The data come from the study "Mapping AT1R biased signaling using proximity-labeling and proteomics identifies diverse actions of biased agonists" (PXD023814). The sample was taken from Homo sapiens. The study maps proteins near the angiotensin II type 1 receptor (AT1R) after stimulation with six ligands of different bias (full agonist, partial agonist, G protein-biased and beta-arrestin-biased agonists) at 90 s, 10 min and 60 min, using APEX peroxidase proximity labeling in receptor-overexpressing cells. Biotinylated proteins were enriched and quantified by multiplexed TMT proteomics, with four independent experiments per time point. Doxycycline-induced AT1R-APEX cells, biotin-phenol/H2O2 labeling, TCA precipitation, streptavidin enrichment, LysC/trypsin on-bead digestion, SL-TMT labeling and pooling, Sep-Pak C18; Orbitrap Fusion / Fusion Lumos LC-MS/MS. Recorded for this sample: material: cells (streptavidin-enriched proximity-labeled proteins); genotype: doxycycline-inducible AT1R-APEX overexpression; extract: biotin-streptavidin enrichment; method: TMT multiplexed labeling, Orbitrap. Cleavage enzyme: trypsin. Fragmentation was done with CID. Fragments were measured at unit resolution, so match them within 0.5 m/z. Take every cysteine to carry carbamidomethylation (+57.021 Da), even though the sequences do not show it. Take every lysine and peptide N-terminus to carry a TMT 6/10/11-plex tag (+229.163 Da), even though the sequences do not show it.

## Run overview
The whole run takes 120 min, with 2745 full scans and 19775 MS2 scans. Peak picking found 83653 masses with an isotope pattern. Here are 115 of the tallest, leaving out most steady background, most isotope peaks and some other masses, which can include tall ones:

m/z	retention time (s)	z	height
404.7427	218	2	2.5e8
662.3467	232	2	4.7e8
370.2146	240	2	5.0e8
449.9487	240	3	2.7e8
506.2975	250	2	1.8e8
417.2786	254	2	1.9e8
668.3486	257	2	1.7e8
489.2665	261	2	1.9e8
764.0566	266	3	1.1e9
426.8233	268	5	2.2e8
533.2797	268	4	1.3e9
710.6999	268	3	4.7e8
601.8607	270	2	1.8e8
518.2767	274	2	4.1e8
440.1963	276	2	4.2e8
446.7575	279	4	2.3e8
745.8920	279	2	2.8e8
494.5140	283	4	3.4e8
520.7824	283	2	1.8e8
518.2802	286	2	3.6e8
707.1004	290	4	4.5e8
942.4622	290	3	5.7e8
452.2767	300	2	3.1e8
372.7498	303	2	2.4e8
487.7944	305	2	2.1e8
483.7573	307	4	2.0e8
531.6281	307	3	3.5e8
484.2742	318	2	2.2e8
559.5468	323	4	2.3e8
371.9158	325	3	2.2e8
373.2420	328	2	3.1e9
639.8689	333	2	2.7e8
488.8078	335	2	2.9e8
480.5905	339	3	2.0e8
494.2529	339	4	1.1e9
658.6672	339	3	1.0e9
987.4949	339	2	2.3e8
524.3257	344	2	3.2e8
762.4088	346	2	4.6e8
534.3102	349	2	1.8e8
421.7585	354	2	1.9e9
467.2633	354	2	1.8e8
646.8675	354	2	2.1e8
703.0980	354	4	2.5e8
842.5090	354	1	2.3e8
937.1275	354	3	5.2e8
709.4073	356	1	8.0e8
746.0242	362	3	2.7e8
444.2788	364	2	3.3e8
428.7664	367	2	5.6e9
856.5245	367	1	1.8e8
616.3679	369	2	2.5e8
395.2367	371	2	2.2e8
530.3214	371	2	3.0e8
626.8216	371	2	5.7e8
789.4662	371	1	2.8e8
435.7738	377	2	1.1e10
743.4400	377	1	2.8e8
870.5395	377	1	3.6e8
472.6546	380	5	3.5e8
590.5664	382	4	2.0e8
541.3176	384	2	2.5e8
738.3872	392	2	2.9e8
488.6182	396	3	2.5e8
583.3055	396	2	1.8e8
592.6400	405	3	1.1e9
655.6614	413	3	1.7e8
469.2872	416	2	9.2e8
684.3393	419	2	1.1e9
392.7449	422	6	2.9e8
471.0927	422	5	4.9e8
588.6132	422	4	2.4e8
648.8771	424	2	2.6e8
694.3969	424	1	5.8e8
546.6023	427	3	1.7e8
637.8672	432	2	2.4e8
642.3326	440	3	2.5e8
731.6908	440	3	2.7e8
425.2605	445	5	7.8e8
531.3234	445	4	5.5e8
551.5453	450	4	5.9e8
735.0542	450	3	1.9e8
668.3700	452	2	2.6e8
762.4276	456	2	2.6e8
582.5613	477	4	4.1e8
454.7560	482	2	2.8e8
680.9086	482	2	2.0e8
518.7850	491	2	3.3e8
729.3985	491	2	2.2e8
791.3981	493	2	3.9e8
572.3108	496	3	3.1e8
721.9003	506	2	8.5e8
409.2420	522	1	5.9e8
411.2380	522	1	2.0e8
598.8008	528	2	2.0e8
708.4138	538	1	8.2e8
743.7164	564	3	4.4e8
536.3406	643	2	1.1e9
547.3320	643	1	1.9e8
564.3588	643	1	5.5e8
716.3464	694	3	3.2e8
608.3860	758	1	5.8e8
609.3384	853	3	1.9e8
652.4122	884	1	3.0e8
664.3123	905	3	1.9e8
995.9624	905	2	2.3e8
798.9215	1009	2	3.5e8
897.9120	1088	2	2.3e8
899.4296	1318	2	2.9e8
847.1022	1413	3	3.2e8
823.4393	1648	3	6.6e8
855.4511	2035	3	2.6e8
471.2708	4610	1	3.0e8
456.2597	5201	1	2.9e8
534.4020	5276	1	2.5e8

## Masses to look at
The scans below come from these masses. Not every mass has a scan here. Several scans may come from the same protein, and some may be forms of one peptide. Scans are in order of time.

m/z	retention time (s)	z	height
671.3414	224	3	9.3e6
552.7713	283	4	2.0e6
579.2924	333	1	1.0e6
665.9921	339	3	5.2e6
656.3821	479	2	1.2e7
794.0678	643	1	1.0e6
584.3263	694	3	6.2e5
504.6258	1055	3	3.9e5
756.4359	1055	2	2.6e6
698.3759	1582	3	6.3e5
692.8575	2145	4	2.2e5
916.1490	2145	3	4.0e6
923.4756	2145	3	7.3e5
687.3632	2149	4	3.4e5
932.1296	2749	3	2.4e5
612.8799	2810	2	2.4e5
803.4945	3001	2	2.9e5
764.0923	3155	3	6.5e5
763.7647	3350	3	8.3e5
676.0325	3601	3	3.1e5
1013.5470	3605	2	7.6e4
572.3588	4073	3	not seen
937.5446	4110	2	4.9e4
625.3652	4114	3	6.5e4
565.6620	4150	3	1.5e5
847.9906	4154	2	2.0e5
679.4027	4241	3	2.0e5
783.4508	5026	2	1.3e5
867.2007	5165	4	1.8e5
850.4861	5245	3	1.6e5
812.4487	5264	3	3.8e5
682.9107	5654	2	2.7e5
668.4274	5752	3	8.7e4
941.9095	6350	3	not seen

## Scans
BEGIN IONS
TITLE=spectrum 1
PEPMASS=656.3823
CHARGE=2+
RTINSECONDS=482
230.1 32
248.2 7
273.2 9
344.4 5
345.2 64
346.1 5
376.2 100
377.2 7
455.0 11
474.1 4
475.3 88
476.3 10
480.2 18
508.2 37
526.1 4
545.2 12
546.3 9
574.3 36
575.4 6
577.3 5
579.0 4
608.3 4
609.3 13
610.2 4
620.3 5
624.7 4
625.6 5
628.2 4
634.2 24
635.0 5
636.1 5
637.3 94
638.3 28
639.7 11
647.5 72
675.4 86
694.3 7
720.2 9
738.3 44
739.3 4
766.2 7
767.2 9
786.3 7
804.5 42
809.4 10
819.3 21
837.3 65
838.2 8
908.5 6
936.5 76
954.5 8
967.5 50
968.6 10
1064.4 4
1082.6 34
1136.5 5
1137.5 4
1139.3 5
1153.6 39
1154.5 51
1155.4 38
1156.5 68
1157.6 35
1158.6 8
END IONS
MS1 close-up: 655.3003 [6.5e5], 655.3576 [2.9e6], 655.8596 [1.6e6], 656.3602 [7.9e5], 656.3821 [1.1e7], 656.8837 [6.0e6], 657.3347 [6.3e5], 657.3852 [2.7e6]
Potential peptides:
  DYETVVK	very strong
From: Serine/threonine-protein phosphatase 5 (PPP5C, P53041)
Ions assigned: 376.2 [y1+ +K], 475.3 [y2+ +V], 574.3 [y3+ +V], 675.4 [y4+ +T], 804.5 [y5+ +E], 967.5 [y6+ +Y], 345.2 [b1+ +D], 508.2 [b2+ +Y], 637.3 [b3+ +E], 738.3 [b4+ +T], 837.3 [b5+ +V], 936.5 [b6+ +V], 720.2 [b4-H2O+], 819.3 [b5-H2O+], 480.2 [a2+], 609.3 [a3+], 809.4 [a5+], 908.5 [a6+], 647.5 [prec-H2O++], 377.2 [y1+ isotope], 476.3 [y2+ isotope], 575.4 [y3+ isotope], 638.3 [b3+ isotope], 739.3 [b4+ isotope], 838.2 [b5+ isotope], 968.6 [y6+ isotope]

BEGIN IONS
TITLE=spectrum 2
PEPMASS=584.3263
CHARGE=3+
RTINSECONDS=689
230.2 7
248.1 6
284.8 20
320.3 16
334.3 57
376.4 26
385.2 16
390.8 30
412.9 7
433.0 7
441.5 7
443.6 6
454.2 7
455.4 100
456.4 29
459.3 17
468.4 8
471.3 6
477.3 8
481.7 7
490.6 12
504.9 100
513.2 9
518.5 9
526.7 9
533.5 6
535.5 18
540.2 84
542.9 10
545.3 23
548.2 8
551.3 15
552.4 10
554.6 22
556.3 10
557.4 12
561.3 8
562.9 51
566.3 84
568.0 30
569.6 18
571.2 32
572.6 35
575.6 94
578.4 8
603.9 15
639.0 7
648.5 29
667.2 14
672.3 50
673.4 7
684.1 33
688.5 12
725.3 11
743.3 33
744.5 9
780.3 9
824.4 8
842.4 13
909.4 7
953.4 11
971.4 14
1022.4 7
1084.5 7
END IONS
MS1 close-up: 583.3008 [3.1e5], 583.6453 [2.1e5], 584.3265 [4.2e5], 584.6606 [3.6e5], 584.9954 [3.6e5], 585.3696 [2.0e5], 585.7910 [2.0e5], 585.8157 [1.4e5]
Potential peptides:
  SHNVIEVATDAPLR	very strong
From: PH domain leucine-rich repeat-containing protein phosphatase 1 (PHLPP1, O60346)
Ions assigned: 385.2 [y3+ +PLR], 571.2 [y5+ +DA], 672.3 [y6+ +T], 743.3 [y7+ +A], 842.4 [y8+ +V], 971.4 [y9+ +E], 1084.5 [y10+ +I], 542.9 [y10++], 454.2 [b2+ +SH], 284.8 [b3++ +N], 667.2 [b4+ +V], 334.3 [b4++], 390.8 [b5++ +I], 909.4 [b6+ +E], 455.4 [b6++], 504.9 [b7++ +V], 648.5 [b10++ +ATD], 684.1 [b11++ +A], 412.9 [y8-H2O++], 477.3 [y9-H2O++], 551.3 [b3-NH3+], 540.2 [a3+ or b8++], 578.4 [prec-H2O+++], 673.4 [y6+ isotope], 744.5 [y7+ isotope]

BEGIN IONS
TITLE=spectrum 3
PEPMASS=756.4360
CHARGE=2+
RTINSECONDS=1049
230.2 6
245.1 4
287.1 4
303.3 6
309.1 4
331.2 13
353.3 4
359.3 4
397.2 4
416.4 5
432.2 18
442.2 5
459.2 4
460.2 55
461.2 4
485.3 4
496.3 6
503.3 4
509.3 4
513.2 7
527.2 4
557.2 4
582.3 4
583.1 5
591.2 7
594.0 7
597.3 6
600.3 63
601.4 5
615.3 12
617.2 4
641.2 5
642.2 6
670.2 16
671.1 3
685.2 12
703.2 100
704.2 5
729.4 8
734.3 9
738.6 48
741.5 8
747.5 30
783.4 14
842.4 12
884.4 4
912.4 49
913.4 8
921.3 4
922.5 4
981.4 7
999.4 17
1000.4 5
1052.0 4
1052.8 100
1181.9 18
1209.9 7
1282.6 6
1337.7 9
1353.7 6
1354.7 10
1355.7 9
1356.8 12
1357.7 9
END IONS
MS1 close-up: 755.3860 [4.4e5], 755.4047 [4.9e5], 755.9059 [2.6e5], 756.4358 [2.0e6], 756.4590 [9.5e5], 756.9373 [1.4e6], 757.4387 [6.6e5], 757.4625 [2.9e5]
Potential peptides:
  TEPILESPLQR	very strong
From: TRAF2 and NCK-interacting protein kinase (TNIK, Q9UKE5)
Ions assigned: 513.2 [y4+], 600.3 [y5+ +S], 729.4 [y6+ +E], 842.4 [y7+ +L], 1052.8 [y9+ +PI], 591.2 [y10++ +E], 331.2 [b1+ +T], 460.2 [b2+ +E], 557.2 [b3+ +P], 670.2 [b4+ +I], 783.4 [b5+ +L], 912.4 [b6+ +E], 999.4 [b7+ +S], 1337.7 [b10+ +PLQ], 496.3 [y4-NH3+], 442.2 [b2-H2O+], 981.4 [b7-H2O+], 432.2 [a2+], 747.5 [prec-H2O++], 461.2 [b2+ isotope], 601.4 [y5+ isotope], 671.1 [b4+ isotope], 913.4 [b6+ isotope], 1000.4 [b7+ isotope]

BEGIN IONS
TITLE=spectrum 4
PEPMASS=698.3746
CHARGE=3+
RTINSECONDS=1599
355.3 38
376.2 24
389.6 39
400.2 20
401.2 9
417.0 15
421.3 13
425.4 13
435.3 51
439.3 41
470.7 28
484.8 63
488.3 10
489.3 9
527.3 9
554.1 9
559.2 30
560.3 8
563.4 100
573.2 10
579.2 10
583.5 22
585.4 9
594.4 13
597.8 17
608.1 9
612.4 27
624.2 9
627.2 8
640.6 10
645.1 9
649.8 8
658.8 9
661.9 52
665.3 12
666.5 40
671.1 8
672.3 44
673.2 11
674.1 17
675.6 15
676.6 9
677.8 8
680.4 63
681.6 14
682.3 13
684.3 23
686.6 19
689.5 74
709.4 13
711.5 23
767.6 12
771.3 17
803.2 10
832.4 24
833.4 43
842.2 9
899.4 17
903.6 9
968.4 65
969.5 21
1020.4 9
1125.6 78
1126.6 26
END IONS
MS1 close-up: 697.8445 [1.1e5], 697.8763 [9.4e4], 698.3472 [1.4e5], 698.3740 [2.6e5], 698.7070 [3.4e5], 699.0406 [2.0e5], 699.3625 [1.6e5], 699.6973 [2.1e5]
Potential peptides:
  INHDCVPEQVIAEAIR	very strong
From: Phosphatidylinositol 4,5-bisphosphate 3-kinase catalytic subunit alpha isoform (PIK3CA, P42336)
Ions assigned: 488.3 [y4+], 559.2 [y5+ +A], 672.3 [y6+ +I], 771.3 [y7+ +V], 899.4 [y8+ +Q], 1125.6 [y10+ +PE], 563.4 [y10++], 594.4 [b3+ +INH], 709.4 [b4+ +D], 355.3 [b4++], 435.3 [b5++ +C], 968.4 [b6+ +V], 484.8 [b6++], 597.8 [b8++ +PE], 661.9 [b9++ +Q], 711.5 [b10++ +V], 903.6 [b14++], 560.3 [y5+ isotope], 673.2 [y6+ isotope], 969.5 [b6+ isotope], 1126.6 [y10+ isotope]

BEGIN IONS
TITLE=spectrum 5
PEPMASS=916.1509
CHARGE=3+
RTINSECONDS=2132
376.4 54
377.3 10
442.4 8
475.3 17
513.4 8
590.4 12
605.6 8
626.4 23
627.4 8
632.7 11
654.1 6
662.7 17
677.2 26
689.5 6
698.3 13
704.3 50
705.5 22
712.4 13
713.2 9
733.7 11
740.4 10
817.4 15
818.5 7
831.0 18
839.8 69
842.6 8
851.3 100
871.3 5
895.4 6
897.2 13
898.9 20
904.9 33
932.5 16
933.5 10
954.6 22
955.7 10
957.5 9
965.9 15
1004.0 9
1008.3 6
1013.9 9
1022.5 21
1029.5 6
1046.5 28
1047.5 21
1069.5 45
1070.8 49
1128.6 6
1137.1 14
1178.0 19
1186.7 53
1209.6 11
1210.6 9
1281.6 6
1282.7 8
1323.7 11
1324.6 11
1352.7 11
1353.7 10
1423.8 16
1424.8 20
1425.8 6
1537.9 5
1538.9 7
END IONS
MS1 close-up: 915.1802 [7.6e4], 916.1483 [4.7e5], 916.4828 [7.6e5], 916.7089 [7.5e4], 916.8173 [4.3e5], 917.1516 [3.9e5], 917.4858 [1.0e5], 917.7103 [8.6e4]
Potential peptides:
  VIAINVDDPDAANYNDINDVK	very strong
From: Inorganic pyrophosphatase (PPA1, Q15181)
Ions assigned: 376.4 [y1+ +K], 475.3 [y2+ +V], 590.4 [y3+ +D], 704.3 [y4+ +N], 817.4 [y5+ +I], 932.5 [y6+ +D], 1046.5 [y7+ +N], 1209.6 [y8+ +Y], 1323.7 [y9+ +N], 698.3 [y10++ +A], 733.7 [y11++ +A], 839.8 [y13++ +PD], 897.2 [y14++ +D], 1004.0 [y16++ +VD], 442.4 [b2+ +VI], 513.4 [b3+ +A], 626.4 [b4+ +I], 740.4 [b5+ +N], 1069.5 [b8+ +VDD], 1281.6 [b10+ +PD], 1352.7 [b11+ +A], 677.2 [b11++], 1423.8 [b12+ +A], 712.4 [b12++], 1537.9 [b13+ +N], 851.3 [b14++ +Y], 965.9 [b16++ +ND], 1022.5 [b17++ +I], 1029.5 [y7-NH3+], 898.9 [b15-H2O++], 954.6 [b7+ or y15++], 377.3 [y1+ isotope], 627.4 [b4+ isotope], 705.5 [y4+ isotope], 818.5 [y5+ isotope], 933.5 [y6+ isotope], 1047.5 [y7+ isotope], 1210.6 [y8+ isotope], 1353.7 [b11+ isotope]

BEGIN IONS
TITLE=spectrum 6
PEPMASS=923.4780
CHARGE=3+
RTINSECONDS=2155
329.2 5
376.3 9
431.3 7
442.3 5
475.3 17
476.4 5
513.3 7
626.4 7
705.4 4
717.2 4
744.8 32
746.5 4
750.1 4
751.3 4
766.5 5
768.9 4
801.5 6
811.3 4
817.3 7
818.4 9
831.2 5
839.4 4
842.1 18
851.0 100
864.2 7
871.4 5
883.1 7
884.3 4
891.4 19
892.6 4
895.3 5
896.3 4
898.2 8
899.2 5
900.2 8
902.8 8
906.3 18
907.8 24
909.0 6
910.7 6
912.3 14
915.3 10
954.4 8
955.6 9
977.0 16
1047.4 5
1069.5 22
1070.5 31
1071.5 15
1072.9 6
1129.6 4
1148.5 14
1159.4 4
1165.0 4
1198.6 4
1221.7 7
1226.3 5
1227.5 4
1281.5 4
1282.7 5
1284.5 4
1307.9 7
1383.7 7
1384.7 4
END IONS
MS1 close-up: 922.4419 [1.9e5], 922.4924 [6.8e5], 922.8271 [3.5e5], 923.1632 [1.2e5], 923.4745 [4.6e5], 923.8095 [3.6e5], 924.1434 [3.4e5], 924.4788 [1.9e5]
Relative to scan 5, this peptide measures about 21.98 Da heavier. The peaks in common include that scan's b2+, b3+, b4+, b8+, b14++, y1+ and y2+. Shifted by that mass, divided by the ion's charge: that scan's y11++ to 744.8.
Potential peptides:
  VIAINVDDPDAANYNDINDVK and a sodium ion in place of a proton (+21.982 Da), position not fixed by the fragments	strong
From: Inorganic pyrophosphatase (PPA1, Q15181)
Ions assigned: 376.3 [y1+ +K], 475.3 [y2+ +V], 744.8 [y11++], 329.2 [b1+ +V], 442.3 [b2+ +I], 513.3 [b3+ +A], 626.4 [b4+ +I], 1069.5 [b8+], 851.0 [b14++], 1148.5 [b9-H2O+], 842.1 [b14-H2O++ or y13-NH3++], 907.8 [y14++ or b15++], 476.4 [y2+ isotope]

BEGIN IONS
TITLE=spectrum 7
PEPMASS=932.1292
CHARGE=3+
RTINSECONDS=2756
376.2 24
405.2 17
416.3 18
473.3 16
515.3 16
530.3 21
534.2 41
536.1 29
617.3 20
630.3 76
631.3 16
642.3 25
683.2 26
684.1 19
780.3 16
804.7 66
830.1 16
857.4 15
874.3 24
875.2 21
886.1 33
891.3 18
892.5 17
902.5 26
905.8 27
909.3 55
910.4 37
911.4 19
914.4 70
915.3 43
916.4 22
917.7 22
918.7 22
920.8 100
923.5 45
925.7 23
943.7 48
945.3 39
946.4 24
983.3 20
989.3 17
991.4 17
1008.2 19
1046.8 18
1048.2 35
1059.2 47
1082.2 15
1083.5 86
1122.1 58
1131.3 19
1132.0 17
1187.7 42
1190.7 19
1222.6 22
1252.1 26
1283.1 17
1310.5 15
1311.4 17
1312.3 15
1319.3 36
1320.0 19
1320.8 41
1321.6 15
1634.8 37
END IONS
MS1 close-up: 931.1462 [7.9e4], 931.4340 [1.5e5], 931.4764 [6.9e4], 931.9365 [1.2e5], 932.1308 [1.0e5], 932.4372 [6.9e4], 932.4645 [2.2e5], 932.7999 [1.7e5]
Potential peptides:
  SVVDSLDIESMTIEDEYSGPK and a sodium ion in place of a proton (+21.982 Da), position not fixed by the fragments	strong
From: Serine/threonine-protein phosphatase 5 (PPP5C, P53041)
Ions assigned: 376.2 [y1+ +K], 473.3 [y2+ +P], 530.3 [y3+ +G], 617.3 [y4+ +S], 780.3 [y5+ +Y], 909.3 [y6+ +E], 804.7 [y12++], 925.7 [y14++ +IE], 983.3 [y15++ +D], 1083.5 [y17++ +SL], 416.3 [b2+ +SV], 515.3 [b3+ +V], 630.3 [b4+ +D], 945.3 [b7+ +SLD], 1187.7 [b9+ +IE], 886.1 [b14++], 943.7 [b15++ +D], 1008.2 [b16++ +E], 891.3 [y6-H2O+], 631.3 [b4+ isotope], 910.4 [y6+ isotope], 946.4 [b7+ isotope]

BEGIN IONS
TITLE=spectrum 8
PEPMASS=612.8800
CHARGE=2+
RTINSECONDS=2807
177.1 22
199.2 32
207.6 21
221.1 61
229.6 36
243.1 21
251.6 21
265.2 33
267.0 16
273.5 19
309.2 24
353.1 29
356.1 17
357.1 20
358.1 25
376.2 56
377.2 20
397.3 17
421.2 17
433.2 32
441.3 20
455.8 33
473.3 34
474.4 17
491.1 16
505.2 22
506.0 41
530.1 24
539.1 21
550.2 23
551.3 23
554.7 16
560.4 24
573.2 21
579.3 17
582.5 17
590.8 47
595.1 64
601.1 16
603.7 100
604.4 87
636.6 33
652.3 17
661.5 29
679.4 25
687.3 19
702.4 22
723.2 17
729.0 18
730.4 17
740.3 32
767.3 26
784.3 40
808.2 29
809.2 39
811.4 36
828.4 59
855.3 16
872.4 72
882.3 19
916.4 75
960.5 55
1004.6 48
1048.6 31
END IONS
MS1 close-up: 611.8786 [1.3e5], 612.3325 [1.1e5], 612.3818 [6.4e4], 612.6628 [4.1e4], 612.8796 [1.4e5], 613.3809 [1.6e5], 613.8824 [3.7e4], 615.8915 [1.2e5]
Potential peptides: none found

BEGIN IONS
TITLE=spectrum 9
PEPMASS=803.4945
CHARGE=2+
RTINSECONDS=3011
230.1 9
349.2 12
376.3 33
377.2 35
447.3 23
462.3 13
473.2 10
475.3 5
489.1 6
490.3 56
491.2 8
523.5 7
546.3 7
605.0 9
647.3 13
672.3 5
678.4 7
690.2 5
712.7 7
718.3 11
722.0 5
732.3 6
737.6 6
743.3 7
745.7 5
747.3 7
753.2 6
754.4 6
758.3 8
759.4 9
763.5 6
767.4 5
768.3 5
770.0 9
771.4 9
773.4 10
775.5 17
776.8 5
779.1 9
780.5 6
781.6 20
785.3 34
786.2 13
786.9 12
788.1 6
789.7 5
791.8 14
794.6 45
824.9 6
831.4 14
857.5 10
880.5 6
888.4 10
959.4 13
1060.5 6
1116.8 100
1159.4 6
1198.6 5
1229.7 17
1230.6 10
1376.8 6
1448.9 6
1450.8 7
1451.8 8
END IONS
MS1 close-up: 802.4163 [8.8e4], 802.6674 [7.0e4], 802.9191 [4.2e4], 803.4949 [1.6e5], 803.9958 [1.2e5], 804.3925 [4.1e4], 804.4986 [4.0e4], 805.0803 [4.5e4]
Potential peptides:
  FLPMLQTVAK	very strong
From: Myosin light polypeptide 6 (MYL6, P60660)
Ions assigned: 376.3 [y1+ +K], 447.3 [y2+ +A], 546.3 [y3+ +V], 647.3 [y4+ +T], 775.5 [y5+ +Q], 888.4 [y6+ +L], 1116.8 [y8+ +PM], 1229.7 [y9+ +L], 377.2 [b1+ +F], 490.3 [b2+ +L], 718.3 [b4+ +PM], 831.4 [b5+ +L], 959.4 [b6+ +Q], 1060.5 [b7+ +T], 1159.4 [b8+ +V], 758.3 [y5-NH3+], 473.2 [b2-NH3+], 349.2 [a1+], 462.3 [a2+], 690.2 [a4+], 794.6 [prec-H2O++], 491.2 [b2+ isotope]

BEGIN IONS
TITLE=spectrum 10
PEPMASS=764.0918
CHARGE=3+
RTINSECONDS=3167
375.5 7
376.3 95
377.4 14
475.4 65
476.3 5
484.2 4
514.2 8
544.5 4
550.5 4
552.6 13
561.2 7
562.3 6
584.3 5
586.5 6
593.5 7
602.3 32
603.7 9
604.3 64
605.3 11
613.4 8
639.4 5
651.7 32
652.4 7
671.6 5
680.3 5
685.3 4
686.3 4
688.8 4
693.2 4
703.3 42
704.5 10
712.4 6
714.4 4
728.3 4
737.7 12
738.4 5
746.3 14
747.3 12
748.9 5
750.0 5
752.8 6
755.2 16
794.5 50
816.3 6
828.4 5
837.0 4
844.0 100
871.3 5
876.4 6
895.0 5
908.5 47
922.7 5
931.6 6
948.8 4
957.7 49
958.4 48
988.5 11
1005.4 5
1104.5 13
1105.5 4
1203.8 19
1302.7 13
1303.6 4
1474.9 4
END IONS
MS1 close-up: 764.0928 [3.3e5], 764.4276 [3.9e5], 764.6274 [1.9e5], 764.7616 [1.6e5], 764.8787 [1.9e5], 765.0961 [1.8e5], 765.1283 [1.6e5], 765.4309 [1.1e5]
Potential peptides:
  MSIN(+0.98)AEEVVVGDLVEVK	strong
From: Sodium/potassium-transporting ATPase subunit alpha-1 (ATP1A1, P05023)
Ions assigned: 376.3 [y1+ +K], 475.4 [y2+ +V], 604.3 [y3+ +E], 703.3 [y4+ +V], 931.6 [y6+ +DL], 988.5 [y7+ +G], 561.2 [b3+ +MSI], 876.4 [b6+ +N(+0.98)AE], 1005.4 [b7+ +E], 1104.5 [b8+ +V], 552.6 [b8++], 1203.8 [b9+ +V], 602.3 [b9++], 1302.7 [b10+ +V], 651.7 [b10++], 680.3 [b11++ +G], 737.7 [b12++ +D], 794.5 [b13++ +L], 844.0 [b14++ +V], 908.5 [b15++ +E], 957.7 [b16++ +V], 377.4 [y1+ isotope], 476.3 [y2+ isotope], 605.3 [y3+ isotope], 704.5 [y4+ isotope], 1105.5 [b8+ isotope], 1303.6 [b10+ isotope]

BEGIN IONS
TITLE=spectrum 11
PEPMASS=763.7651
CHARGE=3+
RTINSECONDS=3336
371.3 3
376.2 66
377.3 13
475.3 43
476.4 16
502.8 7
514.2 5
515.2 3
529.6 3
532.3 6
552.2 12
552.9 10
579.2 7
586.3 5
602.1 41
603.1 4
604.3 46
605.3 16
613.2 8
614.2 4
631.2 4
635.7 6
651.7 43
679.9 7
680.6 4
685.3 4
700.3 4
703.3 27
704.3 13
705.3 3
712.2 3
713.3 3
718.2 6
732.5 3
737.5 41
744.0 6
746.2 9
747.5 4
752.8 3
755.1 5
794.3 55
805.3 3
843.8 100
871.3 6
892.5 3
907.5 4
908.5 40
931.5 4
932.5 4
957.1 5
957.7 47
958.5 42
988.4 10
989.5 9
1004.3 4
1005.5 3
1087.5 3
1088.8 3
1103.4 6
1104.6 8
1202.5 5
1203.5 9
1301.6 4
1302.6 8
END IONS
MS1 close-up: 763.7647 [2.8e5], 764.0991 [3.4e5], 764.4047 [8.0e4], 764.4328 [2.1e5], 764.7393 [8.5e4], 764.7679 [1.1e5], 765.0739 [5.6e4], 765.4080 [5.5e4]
Relative to scan 10, the neutral mass is about 0.98 Da lighter. Recurring here: that scan's b14++, b16++, y1+, y2+, y3+, y4+, y6+ and y7+.
Potential peptides:
  MSINAEEVVVGDLVEVK	very strong
From: Sodium/potassium-transporting ATPase subunit alpha-1 (ATP1A1, P05023)
Ions assigned: 376.2 [y1+ +K], 475.3 [y2+ +V], 604.3 [y3+ +E], 703.3 [y4+ +V], 931.5 [y6+ +DL], 988.4 [y7+ +G], 1087.5 [y8+ +V], 746.2 [b5+], 1103.4 [b8+ +EEV], 552.2 [b8++], 1202.5 [b9+ +V], 602.1 [b9++], 1301.6 [b10+ +V], 651.7 [b10++], 679.9 [b11++ +G], 737.5 [b12++ +D], 794.3 [b13++ +L], 843.8 [b14++ +V], 957.7 [b16++ +EV], 586.3 [y3-H2O+], 685.3 [y4-H2O+], 377.3 [y1+ isotope], 476.4 [y2+ isotope], 605.3 [y3+ isotope], 704.3 [y4+ isotope]

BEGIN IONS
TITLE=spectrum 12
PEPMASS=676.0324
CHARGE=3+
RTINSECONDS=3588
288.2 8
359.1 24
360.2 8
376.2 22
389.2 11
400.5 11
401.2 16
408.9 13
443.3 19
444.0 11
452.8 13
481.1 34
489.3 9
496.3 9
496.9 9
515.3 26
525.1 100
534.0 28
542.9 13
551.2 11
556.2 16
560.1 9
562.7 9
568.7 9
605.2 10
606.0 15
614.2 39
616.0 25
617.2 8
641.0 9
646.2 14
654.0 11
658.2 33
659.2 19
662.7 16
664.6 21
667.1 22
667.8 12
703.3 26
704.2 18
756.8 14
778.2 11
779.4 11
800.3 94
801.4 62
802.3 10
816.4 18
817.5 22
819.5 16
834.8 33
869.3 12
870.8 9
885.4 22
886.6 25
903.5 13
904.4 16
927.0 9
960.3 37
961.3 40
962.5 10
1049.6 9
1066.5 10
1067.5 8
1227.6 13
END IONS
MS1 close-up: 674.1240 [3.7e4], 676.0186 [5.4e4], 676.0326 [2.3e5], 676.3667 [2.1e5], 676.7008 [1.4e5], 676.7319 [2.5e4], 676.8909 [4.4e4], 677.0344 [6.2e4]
Potential peptides:
  ALAAFLSYCPGMGVALR	very strong
From: Sodium/potassium-transporting ATPase subunit alpha-1 (ATP1A1, P05023) (or a close relative)
Ions assigned: 288.2 [y2+ +LR], 359.1 [y3+ +A], 515.3 [y5+ +GV], 646.2 [y6+ +M], 800.3 [y8+ +PG], 960.3 [y9+ +C], 481.1 [y9++], 562.7 [y10++ +Y], 606.0 [y11++ +S], 556.2 [b4+], 816.4 [b6+ +FL], 903.5 [b7+ +S], 1066.5 [b8+ +Y], 534.0 [b8++], 614.2 [b9++ +C], 756.8 [b12++ +PGM], 834.8 [b14++ +GV], 885.4 [b7-H2O+], 662.7 [y12++ or b10++], 703.3 [y7+ or b5+], 360.2 [y3+ isotope], 801.4 [y8+ isotope], 1067.5 [b8+ isotope]

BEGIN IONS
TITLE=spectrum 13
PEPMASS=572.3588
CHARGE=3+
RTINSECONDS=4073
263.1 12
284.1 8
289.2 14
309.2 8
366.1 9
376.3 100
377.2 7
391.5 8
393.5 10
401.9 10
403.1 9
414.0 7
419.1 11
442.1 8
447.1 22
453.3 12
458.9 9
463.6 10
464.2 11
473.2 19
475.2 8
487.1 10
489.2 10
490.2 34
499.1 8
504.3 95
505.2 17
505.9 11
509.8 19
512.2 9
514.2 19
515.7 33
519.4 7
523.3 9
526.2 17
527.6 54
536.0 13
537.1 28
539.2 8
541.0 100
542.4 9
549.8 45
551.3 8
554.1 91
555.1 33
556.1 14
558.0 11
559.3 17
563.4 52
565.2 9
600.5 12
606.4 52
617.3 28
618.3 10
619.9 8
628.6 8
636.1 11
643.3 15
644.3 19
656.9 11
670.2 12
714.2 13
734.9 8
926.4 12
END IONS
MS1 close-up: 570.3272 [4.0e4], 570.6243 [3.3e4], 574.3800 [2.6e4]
Potential peptides:
  IWNALVTALQK	very strong
From: HEAT repeat-containing protein 6 (HEATR6, Q6AI08)
Ions assigned: 376.3 [y1+ +K], 504.3 [y2+ +Q], 617.3 [y3+ +L], 537.1 [y8++], 643.3 [b3+ +IWN], 714.2 [b4+ +A], 414.0 [b5++ +L], 926.4 [b6+ +V], 514.2 [b7++ +T], 549.8 [b8++ +A], 606.4 [b9++ +L], 541.0 [b8-H2O++], 377.2 [y1+ isotope], 505.2 [y2+ isotope], 618.3 [y3+ isotope]

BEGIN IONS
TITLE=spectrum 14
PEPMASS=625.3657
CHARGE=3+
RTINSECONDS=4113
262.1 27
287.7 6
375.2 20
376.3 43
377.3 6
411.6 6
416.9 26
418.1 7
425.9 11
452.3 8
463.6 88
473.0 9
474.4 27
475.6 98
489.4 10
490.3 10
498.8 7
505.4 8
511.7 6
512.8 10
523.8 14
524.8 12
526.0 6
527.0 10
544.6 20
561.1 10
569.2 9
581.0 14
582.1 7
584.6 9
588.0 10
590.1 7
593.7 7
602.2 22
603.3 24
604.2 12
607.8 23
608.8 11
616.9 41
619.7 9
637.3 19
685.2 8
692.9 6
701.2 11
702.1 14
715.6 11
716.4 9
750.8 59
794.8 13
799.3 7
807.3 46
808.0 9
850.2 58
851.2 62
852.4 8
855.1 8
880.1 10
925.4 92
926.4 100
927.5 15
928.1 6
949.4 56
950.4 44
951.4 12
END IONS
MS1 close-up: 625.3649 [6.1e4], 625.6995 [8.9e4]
Potential peptides:
  MITGSMVPLLQVISR	very strong
From: Ubiquitin-protein ligase E3C (UBE3C, Q15386)
Ions assigned: 262.1 [y2+ +SR], 375.2 [y3+ +I], 602.2 [y5+ +QV], 715.6 [y6+ +L], 925.4 [y8+ +PL], 463.6 [y8++], 512.8 [y9++ +V], 949.4 [b7+], 475.6 [b7++], 523.8 [b8++ +P], 750.8 [b12++], 807.3 [b13++ +I], 474.4 [y4+ or b2+], 850.2 [b6+ or b14++], 950.4 [b7+ isotope]

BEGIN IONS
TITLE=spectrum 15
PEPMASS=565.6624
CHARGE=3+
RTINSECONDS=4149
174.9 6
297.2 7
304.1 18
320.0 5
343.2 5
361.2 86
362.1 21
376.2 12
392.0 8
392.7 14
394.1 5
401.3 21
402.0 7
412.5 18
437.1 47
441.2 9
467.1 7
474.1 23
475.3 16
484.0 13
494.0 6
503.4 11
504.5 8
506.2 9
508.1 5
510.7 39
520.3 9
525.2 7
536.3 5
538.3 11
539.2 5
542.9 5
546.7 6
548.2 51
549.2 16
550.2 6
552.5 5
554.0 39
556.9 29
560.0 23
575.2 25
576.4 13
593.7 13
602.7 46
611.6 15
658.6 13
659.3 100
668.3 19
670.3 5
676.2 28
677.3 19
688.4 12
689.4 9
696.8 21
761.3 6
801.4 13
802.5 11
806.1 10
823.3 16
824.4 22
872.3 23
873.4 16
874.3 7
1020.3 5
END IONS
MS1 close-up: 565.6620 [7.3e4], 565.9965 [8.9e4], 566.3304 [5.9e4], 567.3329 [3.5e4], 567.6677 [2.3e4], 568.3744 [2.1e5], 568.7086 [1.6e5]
Potential peptides:
  LIMTLAFTTLGER	very strong
From: Scavenger receptor class B member 1 (SCARB1, Q8WTV0)
Ions assigned: 174.9 [y1+ +R], 304.1 [y2+ +E], 361.2 [y3+ +G], 474.1 [y4+ +L], 575.2 [y5+ +T], 676.2 [y6+ +T], 823.3 [y7+ +F], 412.5 [y7++], 343.2 [b1+ +L], 688.4 [b4+ +IMT], 801.4 [b5+ +L], 401.3 [b5++], 872.3 [b6+ +A], 437.1 [b6++], 510.7 [b7++ +F], 696.8 [b11++], 761.3 [b12++ +E], 670.3 [b4-H2O+], 602.7 [b9-H2O++], 362.1 [y3+ isotope], 873.4 [b6+ isotope]

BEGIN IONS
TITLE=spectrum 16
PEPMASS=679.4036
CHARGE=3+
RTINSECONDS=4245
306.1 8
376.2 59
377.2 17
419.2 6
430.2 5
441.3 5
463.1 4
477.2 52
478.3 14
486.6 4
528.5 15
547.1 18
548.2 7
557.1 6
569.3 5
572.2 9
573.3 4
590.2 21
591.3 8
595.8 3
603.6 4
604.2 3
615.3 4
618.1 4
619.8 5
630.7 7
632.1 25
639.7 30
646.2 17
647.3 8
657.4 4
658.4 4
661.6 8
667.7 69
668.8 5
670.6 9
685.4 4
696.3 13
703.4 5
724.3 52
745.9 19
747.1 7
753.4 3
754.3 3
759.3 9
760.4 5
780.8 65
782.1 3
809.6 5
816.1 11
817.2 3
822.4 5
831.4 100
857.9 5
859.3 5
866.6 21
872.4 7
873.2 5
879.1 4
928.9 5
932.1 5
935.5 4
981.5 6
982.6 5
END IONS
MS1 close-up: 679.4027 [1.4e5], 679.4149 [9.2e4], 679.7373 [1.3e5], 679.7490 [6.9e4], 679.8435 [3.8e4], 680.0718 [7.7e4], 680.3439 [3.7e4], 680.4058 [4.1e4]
Potential peptides:
  SIGGGTFWGLGALLTK	very strong
From: 4'-phosphopantetheine phosphatase (PANK4, Q9NVE7)
Ions assigned: 376.2 [y1+ +K], 477.2 [y2+ +T], 590.2 [y3+ +L], 703.4 [y4+ +L], 831.4 [y6+ +GA], 430.2 [b2+ +SI], 547.1 [b9++], 632.1 [b11++ +LG], 724.3 [b13++ +AL], 780.8 [b14++ +L], 572.2 [y3-H2O+], 667.7 [y10++ or b12++], 377.2 [y1+ isotope], 478.3 [y2+ isotope], 591.3 [y3+ isotope]

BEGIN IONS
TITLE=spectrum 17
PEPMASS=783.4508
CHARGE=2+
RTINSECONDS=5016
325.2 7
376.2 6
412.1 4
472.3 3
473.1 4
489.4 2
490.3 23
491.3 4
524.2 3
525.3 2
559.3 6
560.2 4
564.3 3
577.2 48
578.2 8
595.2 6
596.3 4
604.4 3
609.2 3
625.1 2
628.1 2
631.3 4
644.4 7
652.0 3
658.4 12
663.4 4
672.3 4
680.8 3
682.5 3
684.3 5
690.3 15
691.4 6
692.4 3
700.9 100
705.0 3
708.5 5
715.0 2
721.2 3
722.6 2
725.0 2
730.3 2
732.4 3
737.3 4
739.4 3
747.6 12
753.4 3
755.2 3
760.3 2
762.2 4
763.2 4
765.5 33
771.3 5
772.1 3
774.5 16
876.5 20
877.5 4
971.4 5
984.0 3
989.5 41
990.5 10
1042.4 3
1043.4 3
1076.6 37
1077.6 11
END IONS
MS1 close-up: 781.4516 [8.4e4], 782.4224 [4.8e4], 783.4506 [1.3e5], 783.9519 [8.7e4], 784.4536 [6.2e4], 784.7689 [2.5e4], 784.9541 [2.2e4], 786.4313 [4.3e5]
Potential peptides:
  FFAPAILSPNLF	very strong
From: Ras GTPase-activating protein 3 (RASA3, Q14644)
Ions assigned: 490.3 [y4+], 577.2 [y5+ +S], 690.3 [y6+ +L], 524.2 [b2+ +FF], 595.2 [b3+ +A], 876.5 [b6+ +PAI], 989.5 [b7+ +L], 1076.6 [b8+ +S], 559.3 [y5-H2O+], 672.3 [y6-H2O+], 774.5 [prec-H2O++], 491.3 [y4+ isotope], 578.2 [y5+ isotope], 691.4 [y6+ isotope], 877.5 [b6+ isotope], 990.5 [b7+ isotope], 1077.6 [b8+ isotope]

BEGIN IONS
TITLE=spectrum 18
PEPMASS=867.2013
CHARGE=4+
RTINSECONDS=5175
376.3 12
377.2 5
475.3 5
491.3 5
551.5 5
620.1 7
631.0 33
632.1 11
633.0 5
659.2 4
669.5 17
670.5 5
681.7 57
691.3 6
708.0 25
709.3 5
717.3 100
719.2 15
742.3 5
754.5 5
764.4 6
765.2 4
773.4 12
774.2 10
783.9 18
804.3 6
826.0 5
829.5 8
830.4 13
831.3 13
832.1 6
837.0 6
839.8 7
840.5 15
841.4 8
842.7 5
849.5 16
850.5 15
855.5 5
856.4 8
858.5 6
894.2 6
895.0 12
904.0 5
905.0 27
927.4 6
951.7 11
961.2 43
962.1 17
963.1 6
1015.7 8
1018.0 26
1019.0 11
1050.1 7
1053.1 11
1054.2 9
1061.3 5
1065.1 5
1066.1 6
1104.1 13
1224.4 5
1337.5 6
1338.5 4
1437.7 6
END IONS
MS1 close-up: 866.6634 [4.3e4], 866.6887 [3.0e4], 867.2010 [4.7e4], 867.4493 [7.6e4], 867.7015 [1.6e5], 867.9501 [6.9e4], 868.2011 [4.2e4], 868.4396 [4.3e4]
Potential peptides:
  SEEELEDYIVEIEILATCDHPYIVK	very strong
From: Serine/threonine-protein kinase 10 (STK10, O94804)
Ions assigned: 376.3 [y1+ +K], 475.3 [y2+ +V], 631.0 [y8++], 681.7 [y9++ +T], 717.3 [y10++ +A], 773.4 [y11++ +L], 1015.7 [y15++], 1065.1 [y16++ +V], 1061.3 [b7+], 1224.4 [b8+ +Y], 1337.5 [b9+ +I], 669.5 [b9++], 961.2 [b14++], 1018.0 [b15++ +L], 1053.1 [b16++ +A], 830.4 [y12++ or y5-H2O+], 1338.5 [b9+ isotope]

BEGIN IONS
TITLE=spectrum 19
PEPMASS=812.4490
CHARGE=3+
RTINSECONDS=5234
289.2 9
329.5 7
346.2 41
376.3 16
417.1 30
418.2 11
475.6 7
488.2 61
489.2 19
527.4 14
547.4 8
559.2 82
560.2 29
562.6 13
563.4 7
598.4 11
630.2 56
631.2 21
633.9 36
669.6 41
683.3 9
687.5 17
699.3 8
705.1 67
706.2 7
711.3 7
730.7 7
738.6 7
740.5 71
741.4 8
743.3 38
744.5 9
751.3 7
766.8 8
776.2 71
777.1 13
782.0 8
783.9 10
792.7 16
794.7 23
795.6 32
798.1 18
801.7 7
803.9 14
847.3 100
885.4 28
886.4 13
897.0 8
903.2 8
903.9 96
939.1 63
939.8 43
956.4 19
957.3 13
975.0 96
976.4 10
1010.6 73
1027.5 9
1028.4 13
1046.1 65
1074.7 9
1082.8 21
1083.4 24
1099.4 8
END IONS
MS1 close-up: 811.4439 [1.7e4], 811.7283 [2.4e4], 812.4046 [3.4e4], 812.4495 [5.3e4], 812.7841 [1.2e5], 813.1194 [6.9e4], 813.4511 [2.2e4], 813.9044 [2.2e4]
Potential peptides:
  ASAPAAAAAAAAAAAAAAAALAAAAGGGR	strong
From: PH domain leucine-rich repeat-containing protein phosphatase 1 (PHLPP1, O60346)
Ions assigned: 289.2 [y3+ +GGR], 346.2 [y4+ +G], 417.1 [y5+ +A], 488.2 [y6+ +A], 559.2 [y7+ +A], 630.2 [y8+ +A], 743.3 [y9+ +L], 885.4 [y11+ +AA], 956.4 [y12+ +A], 1027.5 [y13+ +A], 598.4 [b13++], 633.9 [b14++ +A], 669.6 [b15++ +A], 705.1 [b16++ +A], 740.5 [b17++ +A], 776.2 [b18++ +A], 847.3 [b20++ +AA], 903.9 [b21++ +L], 939.1 [b22++ +A], 975.0 [b23++ +A], 751.3 [b7-H2O+], 766.8 [b18-H2O++], 418.2 [y5+ isotope], 489.2 [y6+ isotope], 560.2 [y7+ isotope], 631.2 [y8+ isotope], 744.5 [y9+ isotope], 886.4 [y11+ isotope], 957.3 [y12+ isotope]

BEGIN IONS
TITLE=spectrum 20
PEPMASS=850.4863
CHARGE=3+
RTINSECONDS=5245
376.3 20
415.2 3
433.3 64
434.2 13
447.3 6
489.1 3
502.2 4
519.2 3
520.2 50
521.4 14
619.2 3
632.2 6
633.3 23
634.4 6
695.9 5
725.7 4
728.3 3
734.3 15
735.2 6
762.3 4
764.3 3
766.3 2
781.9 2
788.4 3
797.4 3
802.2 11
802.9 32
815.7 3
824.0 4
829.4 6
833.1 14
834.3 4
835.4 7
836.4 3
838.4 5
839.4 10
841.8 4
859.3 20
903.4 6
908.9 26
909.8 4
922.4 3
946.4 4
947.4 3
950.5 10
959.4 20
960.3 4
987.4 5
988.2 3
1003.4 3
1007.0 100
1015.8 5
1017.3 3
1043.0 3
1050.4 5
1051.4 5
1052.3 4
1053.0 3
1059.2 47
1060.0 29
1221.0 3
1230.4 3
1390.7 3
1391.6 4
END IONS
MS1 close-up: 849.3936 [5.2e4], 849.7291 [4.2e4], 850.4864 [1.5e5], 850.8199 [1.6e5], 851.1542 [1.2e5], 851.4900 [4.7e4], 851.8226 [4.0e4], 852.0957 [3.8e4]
Potential peptides:
  FQQMDVLEGLNVLVTISGK	very strong
From: TRAF2 and NCK-interacting protein kinase (TNIK, Q9UKE5) (or a close relative)
Ions assigned: 376.3 [y1+ +K], 433.3 [y2+ +G], 520.2 [y3+ +S], 734.3 [y5+ +TI], 946.4 [y7+ +LV], 764.3 [b4+], 1390.7 [b10+], 695.9 [b10++], 802.9 [b12++ +NV], 859.3 [b13++ +L], 908.9 [b14++ +V], 1059.2 [b17++ +TIS], 502.2 [y3-H2O+], 633.3 [y4+ or b3+], 959.4 [y16++ or b15++], 434.2 [y2+ isotope], 521.4 [y3+ isotope], 735.2 [y5+ isotope], 947.4 [y7+ isotope]

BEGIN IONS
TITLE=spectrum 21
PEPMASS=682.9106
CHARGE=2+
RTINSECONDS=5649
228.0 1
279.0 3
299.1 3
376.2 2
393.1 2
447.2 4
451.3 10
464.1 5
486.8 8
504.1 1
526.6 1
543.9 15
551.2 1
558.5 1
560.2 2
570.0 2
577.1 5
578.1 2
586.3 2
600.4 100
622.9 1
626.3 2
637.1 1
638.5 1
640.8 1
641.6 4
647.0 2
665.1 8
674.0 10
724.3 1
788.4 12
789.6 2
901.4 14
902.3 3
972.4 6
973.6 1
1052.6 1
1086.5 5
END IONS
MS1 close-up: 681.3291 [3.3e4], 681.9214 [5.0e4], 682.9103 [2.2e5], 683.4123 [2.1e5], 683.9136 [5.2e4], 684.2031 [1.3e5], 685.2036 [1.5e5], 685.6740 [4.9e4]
Potential peptides:
  LNLAFIANLF	very strong
From: Plastin-2 (LCP1, P13796)
Ions assigned: 279.0 [y2+ +LF], 393.1 [y3+ +N], 464.1 [y4+ +A], 577.1 [y5+ +I], 570.0 [b3+ +LNL], 788.4 [b5+ +AF], 901.4 [b6+ +I], 972.4 [b7+ +A], 1086.5 [b8+ +N], 376.2 [y3-NH3+], 447.2 [y4-NH3+], 560.2 [y5-NH3+], 674.0 [prec-H2O++], 578.1 [y5+ isotope], 902.3 [b6+ isotope], 973.6 [b7+ isotope]

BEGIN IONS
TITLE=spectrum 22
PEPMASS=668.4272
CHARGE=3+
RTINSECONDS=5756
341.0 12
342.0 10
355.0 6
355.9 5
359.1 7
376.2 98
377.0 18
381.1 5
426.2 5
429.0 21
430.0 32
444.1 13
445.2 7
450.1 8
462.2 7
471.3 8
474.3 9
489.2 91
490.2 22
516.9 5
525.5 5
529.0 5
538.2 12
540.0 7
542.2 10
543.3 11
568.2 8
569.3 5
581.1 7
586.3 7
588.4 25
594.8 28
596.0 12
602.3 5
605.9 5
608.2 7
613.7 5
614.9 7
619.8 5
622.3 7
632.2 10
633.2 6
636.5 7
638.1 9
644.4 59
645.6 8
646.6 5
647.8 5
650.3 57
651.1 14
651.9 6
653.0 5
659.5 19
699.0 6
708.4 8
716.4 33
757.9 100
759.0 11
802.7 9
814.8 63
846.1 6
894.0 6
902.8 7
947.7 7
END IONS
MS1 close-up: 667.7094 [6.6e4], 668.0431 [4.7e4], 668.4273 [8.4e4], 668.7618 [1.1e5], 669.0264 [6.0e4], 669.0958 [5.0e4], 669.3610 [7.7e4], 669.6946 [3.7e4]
Potential peptides:
  LSQYLIQLVQVLK	strong
From: Phosphatidylinositol 4,5-bisphosphate 3-kinase catalytic subunit alpha isoform (PIK3CA, P42336) (or a close relative)
Ions assigned: 376.2 [y1+ +K], 489.2 [y2+ +L], 588.4 [y3+ +V], 716.4 [y4+ +Q], 474.3 [b6++], 538.2 [b7++ +Q], 594.8 [b8++ +L], 644.4 [b9++ +V], 708.4 [b10++ +Q], 757.9 [b11++ +V], 814.8 [b12++ +L], 377.0 [y1+ isotope], 490.2 [y2+ isotope]

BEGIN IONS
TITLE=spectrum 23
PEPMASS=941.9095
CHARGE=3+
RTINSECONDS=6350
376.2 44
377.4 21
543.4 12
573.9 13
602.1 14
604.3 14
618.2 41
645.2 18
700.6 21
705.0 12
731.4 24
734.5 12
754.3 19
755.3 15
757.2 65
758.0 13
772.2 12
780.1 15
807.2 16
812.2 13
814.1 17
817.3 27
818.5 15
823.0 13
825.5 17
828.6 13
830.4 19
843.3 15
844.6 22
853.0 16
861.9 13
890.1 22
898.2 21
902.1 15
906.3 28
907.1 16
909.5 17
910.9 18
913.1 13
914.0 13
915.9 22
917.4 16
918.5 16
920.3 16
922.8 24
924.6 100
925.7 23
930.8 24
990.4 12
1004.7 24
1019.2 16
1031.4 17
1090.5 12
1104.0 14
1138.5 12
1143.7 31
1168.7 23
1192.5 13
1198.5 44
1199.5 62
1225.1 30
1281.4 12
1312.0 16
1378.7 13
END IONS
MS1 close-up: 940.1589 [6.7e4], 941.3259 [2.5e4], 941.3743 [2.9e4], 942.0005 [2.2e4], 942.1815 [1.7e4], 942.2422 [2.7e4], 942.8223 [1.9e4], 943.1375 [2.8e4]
Potential peptides:
  VAVEVFGLVQQLLPSVAILNQK	strong
From: E3 ubiquitin-protein ligase MYCBP2 (MYCBP2, O75592)
Ions assigned: 376.2 [y1+ +K], 618.2 [y3+ +NQ], 731.4 [y4+ +L], 844.6 [y5+ +I], 1198.5 [y9+], 1312.0 [y10+ +L], 1143.7 [b9+], 700.6 [b11++ +QQ], 757.2 [b12++ +L], 861.9 [b14++ +LP], 1104.0 [b19++], 1225.1 [b21++ +NQ]

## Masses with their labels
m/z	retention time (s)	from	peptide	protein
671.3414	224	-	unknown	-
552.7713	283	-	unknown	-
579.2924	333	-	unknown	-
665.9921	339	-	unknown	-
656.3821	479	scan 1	DYETVVK	PPP5C
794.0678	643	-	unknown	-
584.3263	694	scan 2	SHNVIEVATDAPLR	PHLPP1
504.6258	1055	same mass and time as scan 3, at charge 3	TEPILESPLQR	TNIK
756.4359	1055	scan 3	TEPILESPLQR	TNIK
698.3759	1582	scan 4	INHDCVPEQVIAEAIR	PIK3CA
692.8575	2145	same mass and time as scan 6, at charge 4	VIAINVDDPDAANYNDINDVK, carrying a sodium ion in place of a proton (+21.982 Da) at an undetermined site	PPA1
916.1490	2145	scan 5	VIAINVDDPDAANYNDINDVK	PPA1
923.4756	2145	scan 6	VIAINVDDPDAANYNDINDVK with a sodium ion in place of a proton (+21.982 Da) (unlocalised)	PPA1
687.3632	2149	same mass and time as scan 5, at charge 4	VIAINVDDPDAANYNDINDVK	PPA1
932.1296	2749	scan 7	SVVDSLDIESMTIEDEYSGPK, carrying a sodium ion in place of a proton (+21.982 Da) at an undetermined site	PPP5C
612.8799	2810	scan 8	unknown	-
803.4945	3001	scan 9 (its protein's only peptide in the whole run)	FLPMLQTVAK	MYL6 (rests on one peptide)
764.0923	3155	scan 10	MSIN(+0.98)AEEVVVGDLVEVK	ATP1A1
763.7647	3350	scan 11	MSINAEEVVVGDLVEVK	ATP1A1
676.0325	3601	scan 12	ALAAFLSYCPGMGVALR	ATP1A1 (or a close relative)
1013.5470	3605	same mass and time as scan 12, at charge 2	ALAAFLSYCPGMGVALR	ATP1A1 (or a close relative)
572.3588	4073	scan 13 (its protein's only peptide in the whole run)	IWNALVTALQK	HEATR6 (rests on one peptide)
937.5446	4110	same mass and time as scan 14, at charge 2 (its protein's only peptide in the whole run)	MITGSMVPLLQVISR	UBE3C (rests on one peptide)
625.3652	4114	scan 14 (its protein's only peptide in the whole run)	MITGSMVPLLQVISR	UBE3C (rests on one peptide)
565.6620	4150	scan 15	LIMTLAFTTLGER	SCARB1
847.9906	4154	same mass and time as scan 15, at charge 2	LIMTLAFTTLGER	SCARB1
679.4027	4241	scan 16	SIGGGTFWGLGALLTK	PANK4
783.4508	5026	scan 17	FFAPAILSPNLF	RASA3
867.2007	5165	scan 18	SEEELEDYIVEIEILATCDHPYIVK	STK10
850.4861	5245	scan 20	FQQMDVLEGLNVLVTISGK	TNIK (or a close relative)
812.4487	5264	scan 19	ASAPAAAAAAAAAAAAAAAALAAAAGGGR	PHLPP1
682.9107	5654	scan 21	LNLAFIANLF	LCP1
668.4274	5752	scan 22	LSQYLIQLVQVLK	PIK3CA (or a close relative)
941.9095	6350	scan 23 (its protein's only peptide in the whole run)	VAVEVFGLVQQLLPSVAILNQK	MYCBP2 (rests on one peptide)

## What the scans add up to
- Scans 1 and 7: 2 peptides of Serine/threonine-protein phosphatase 5 (PPP5C, P53041). These scans cover residues 118-124 and 160-180 of its 499 residues.
- Scans 2 and 19: 2 peptides of PH domain leucine-rich repeat-containing protein phosphatase 1 (PHLPP1, O60346). These scans cover residues 21-49 and 1633-1646 of its 1717 residues.
- Scans 3 and 20: 2 peptides of TRAF2 and NCK-interacting protein kinase (TNIK, Q9UKE5). These scans cover residues 714-724 and 1088-1106 of its 1360 residues. 1 of the peptides could also come from a close relative.
- Scans 4 and 22: 2 peptides of Phosphatidylinositol 4,5-bisphosphate 3-kinase catalytic subunit alpha isoform (PIK3CA, P42336). These scans cover residues 211-226 and 628-640 of its 1068 residues. 1 of the peptides could also come from a close relative.
- Scans 10, 11 and 12: 2 peptides of Sodium/potassium-transporting ATPase subunit alpha-1 (ATP1A1, P05023). These scans cover residues 178-194 and 963-979 of its 1023 residues. 1 of the peptides could also come from a close relative.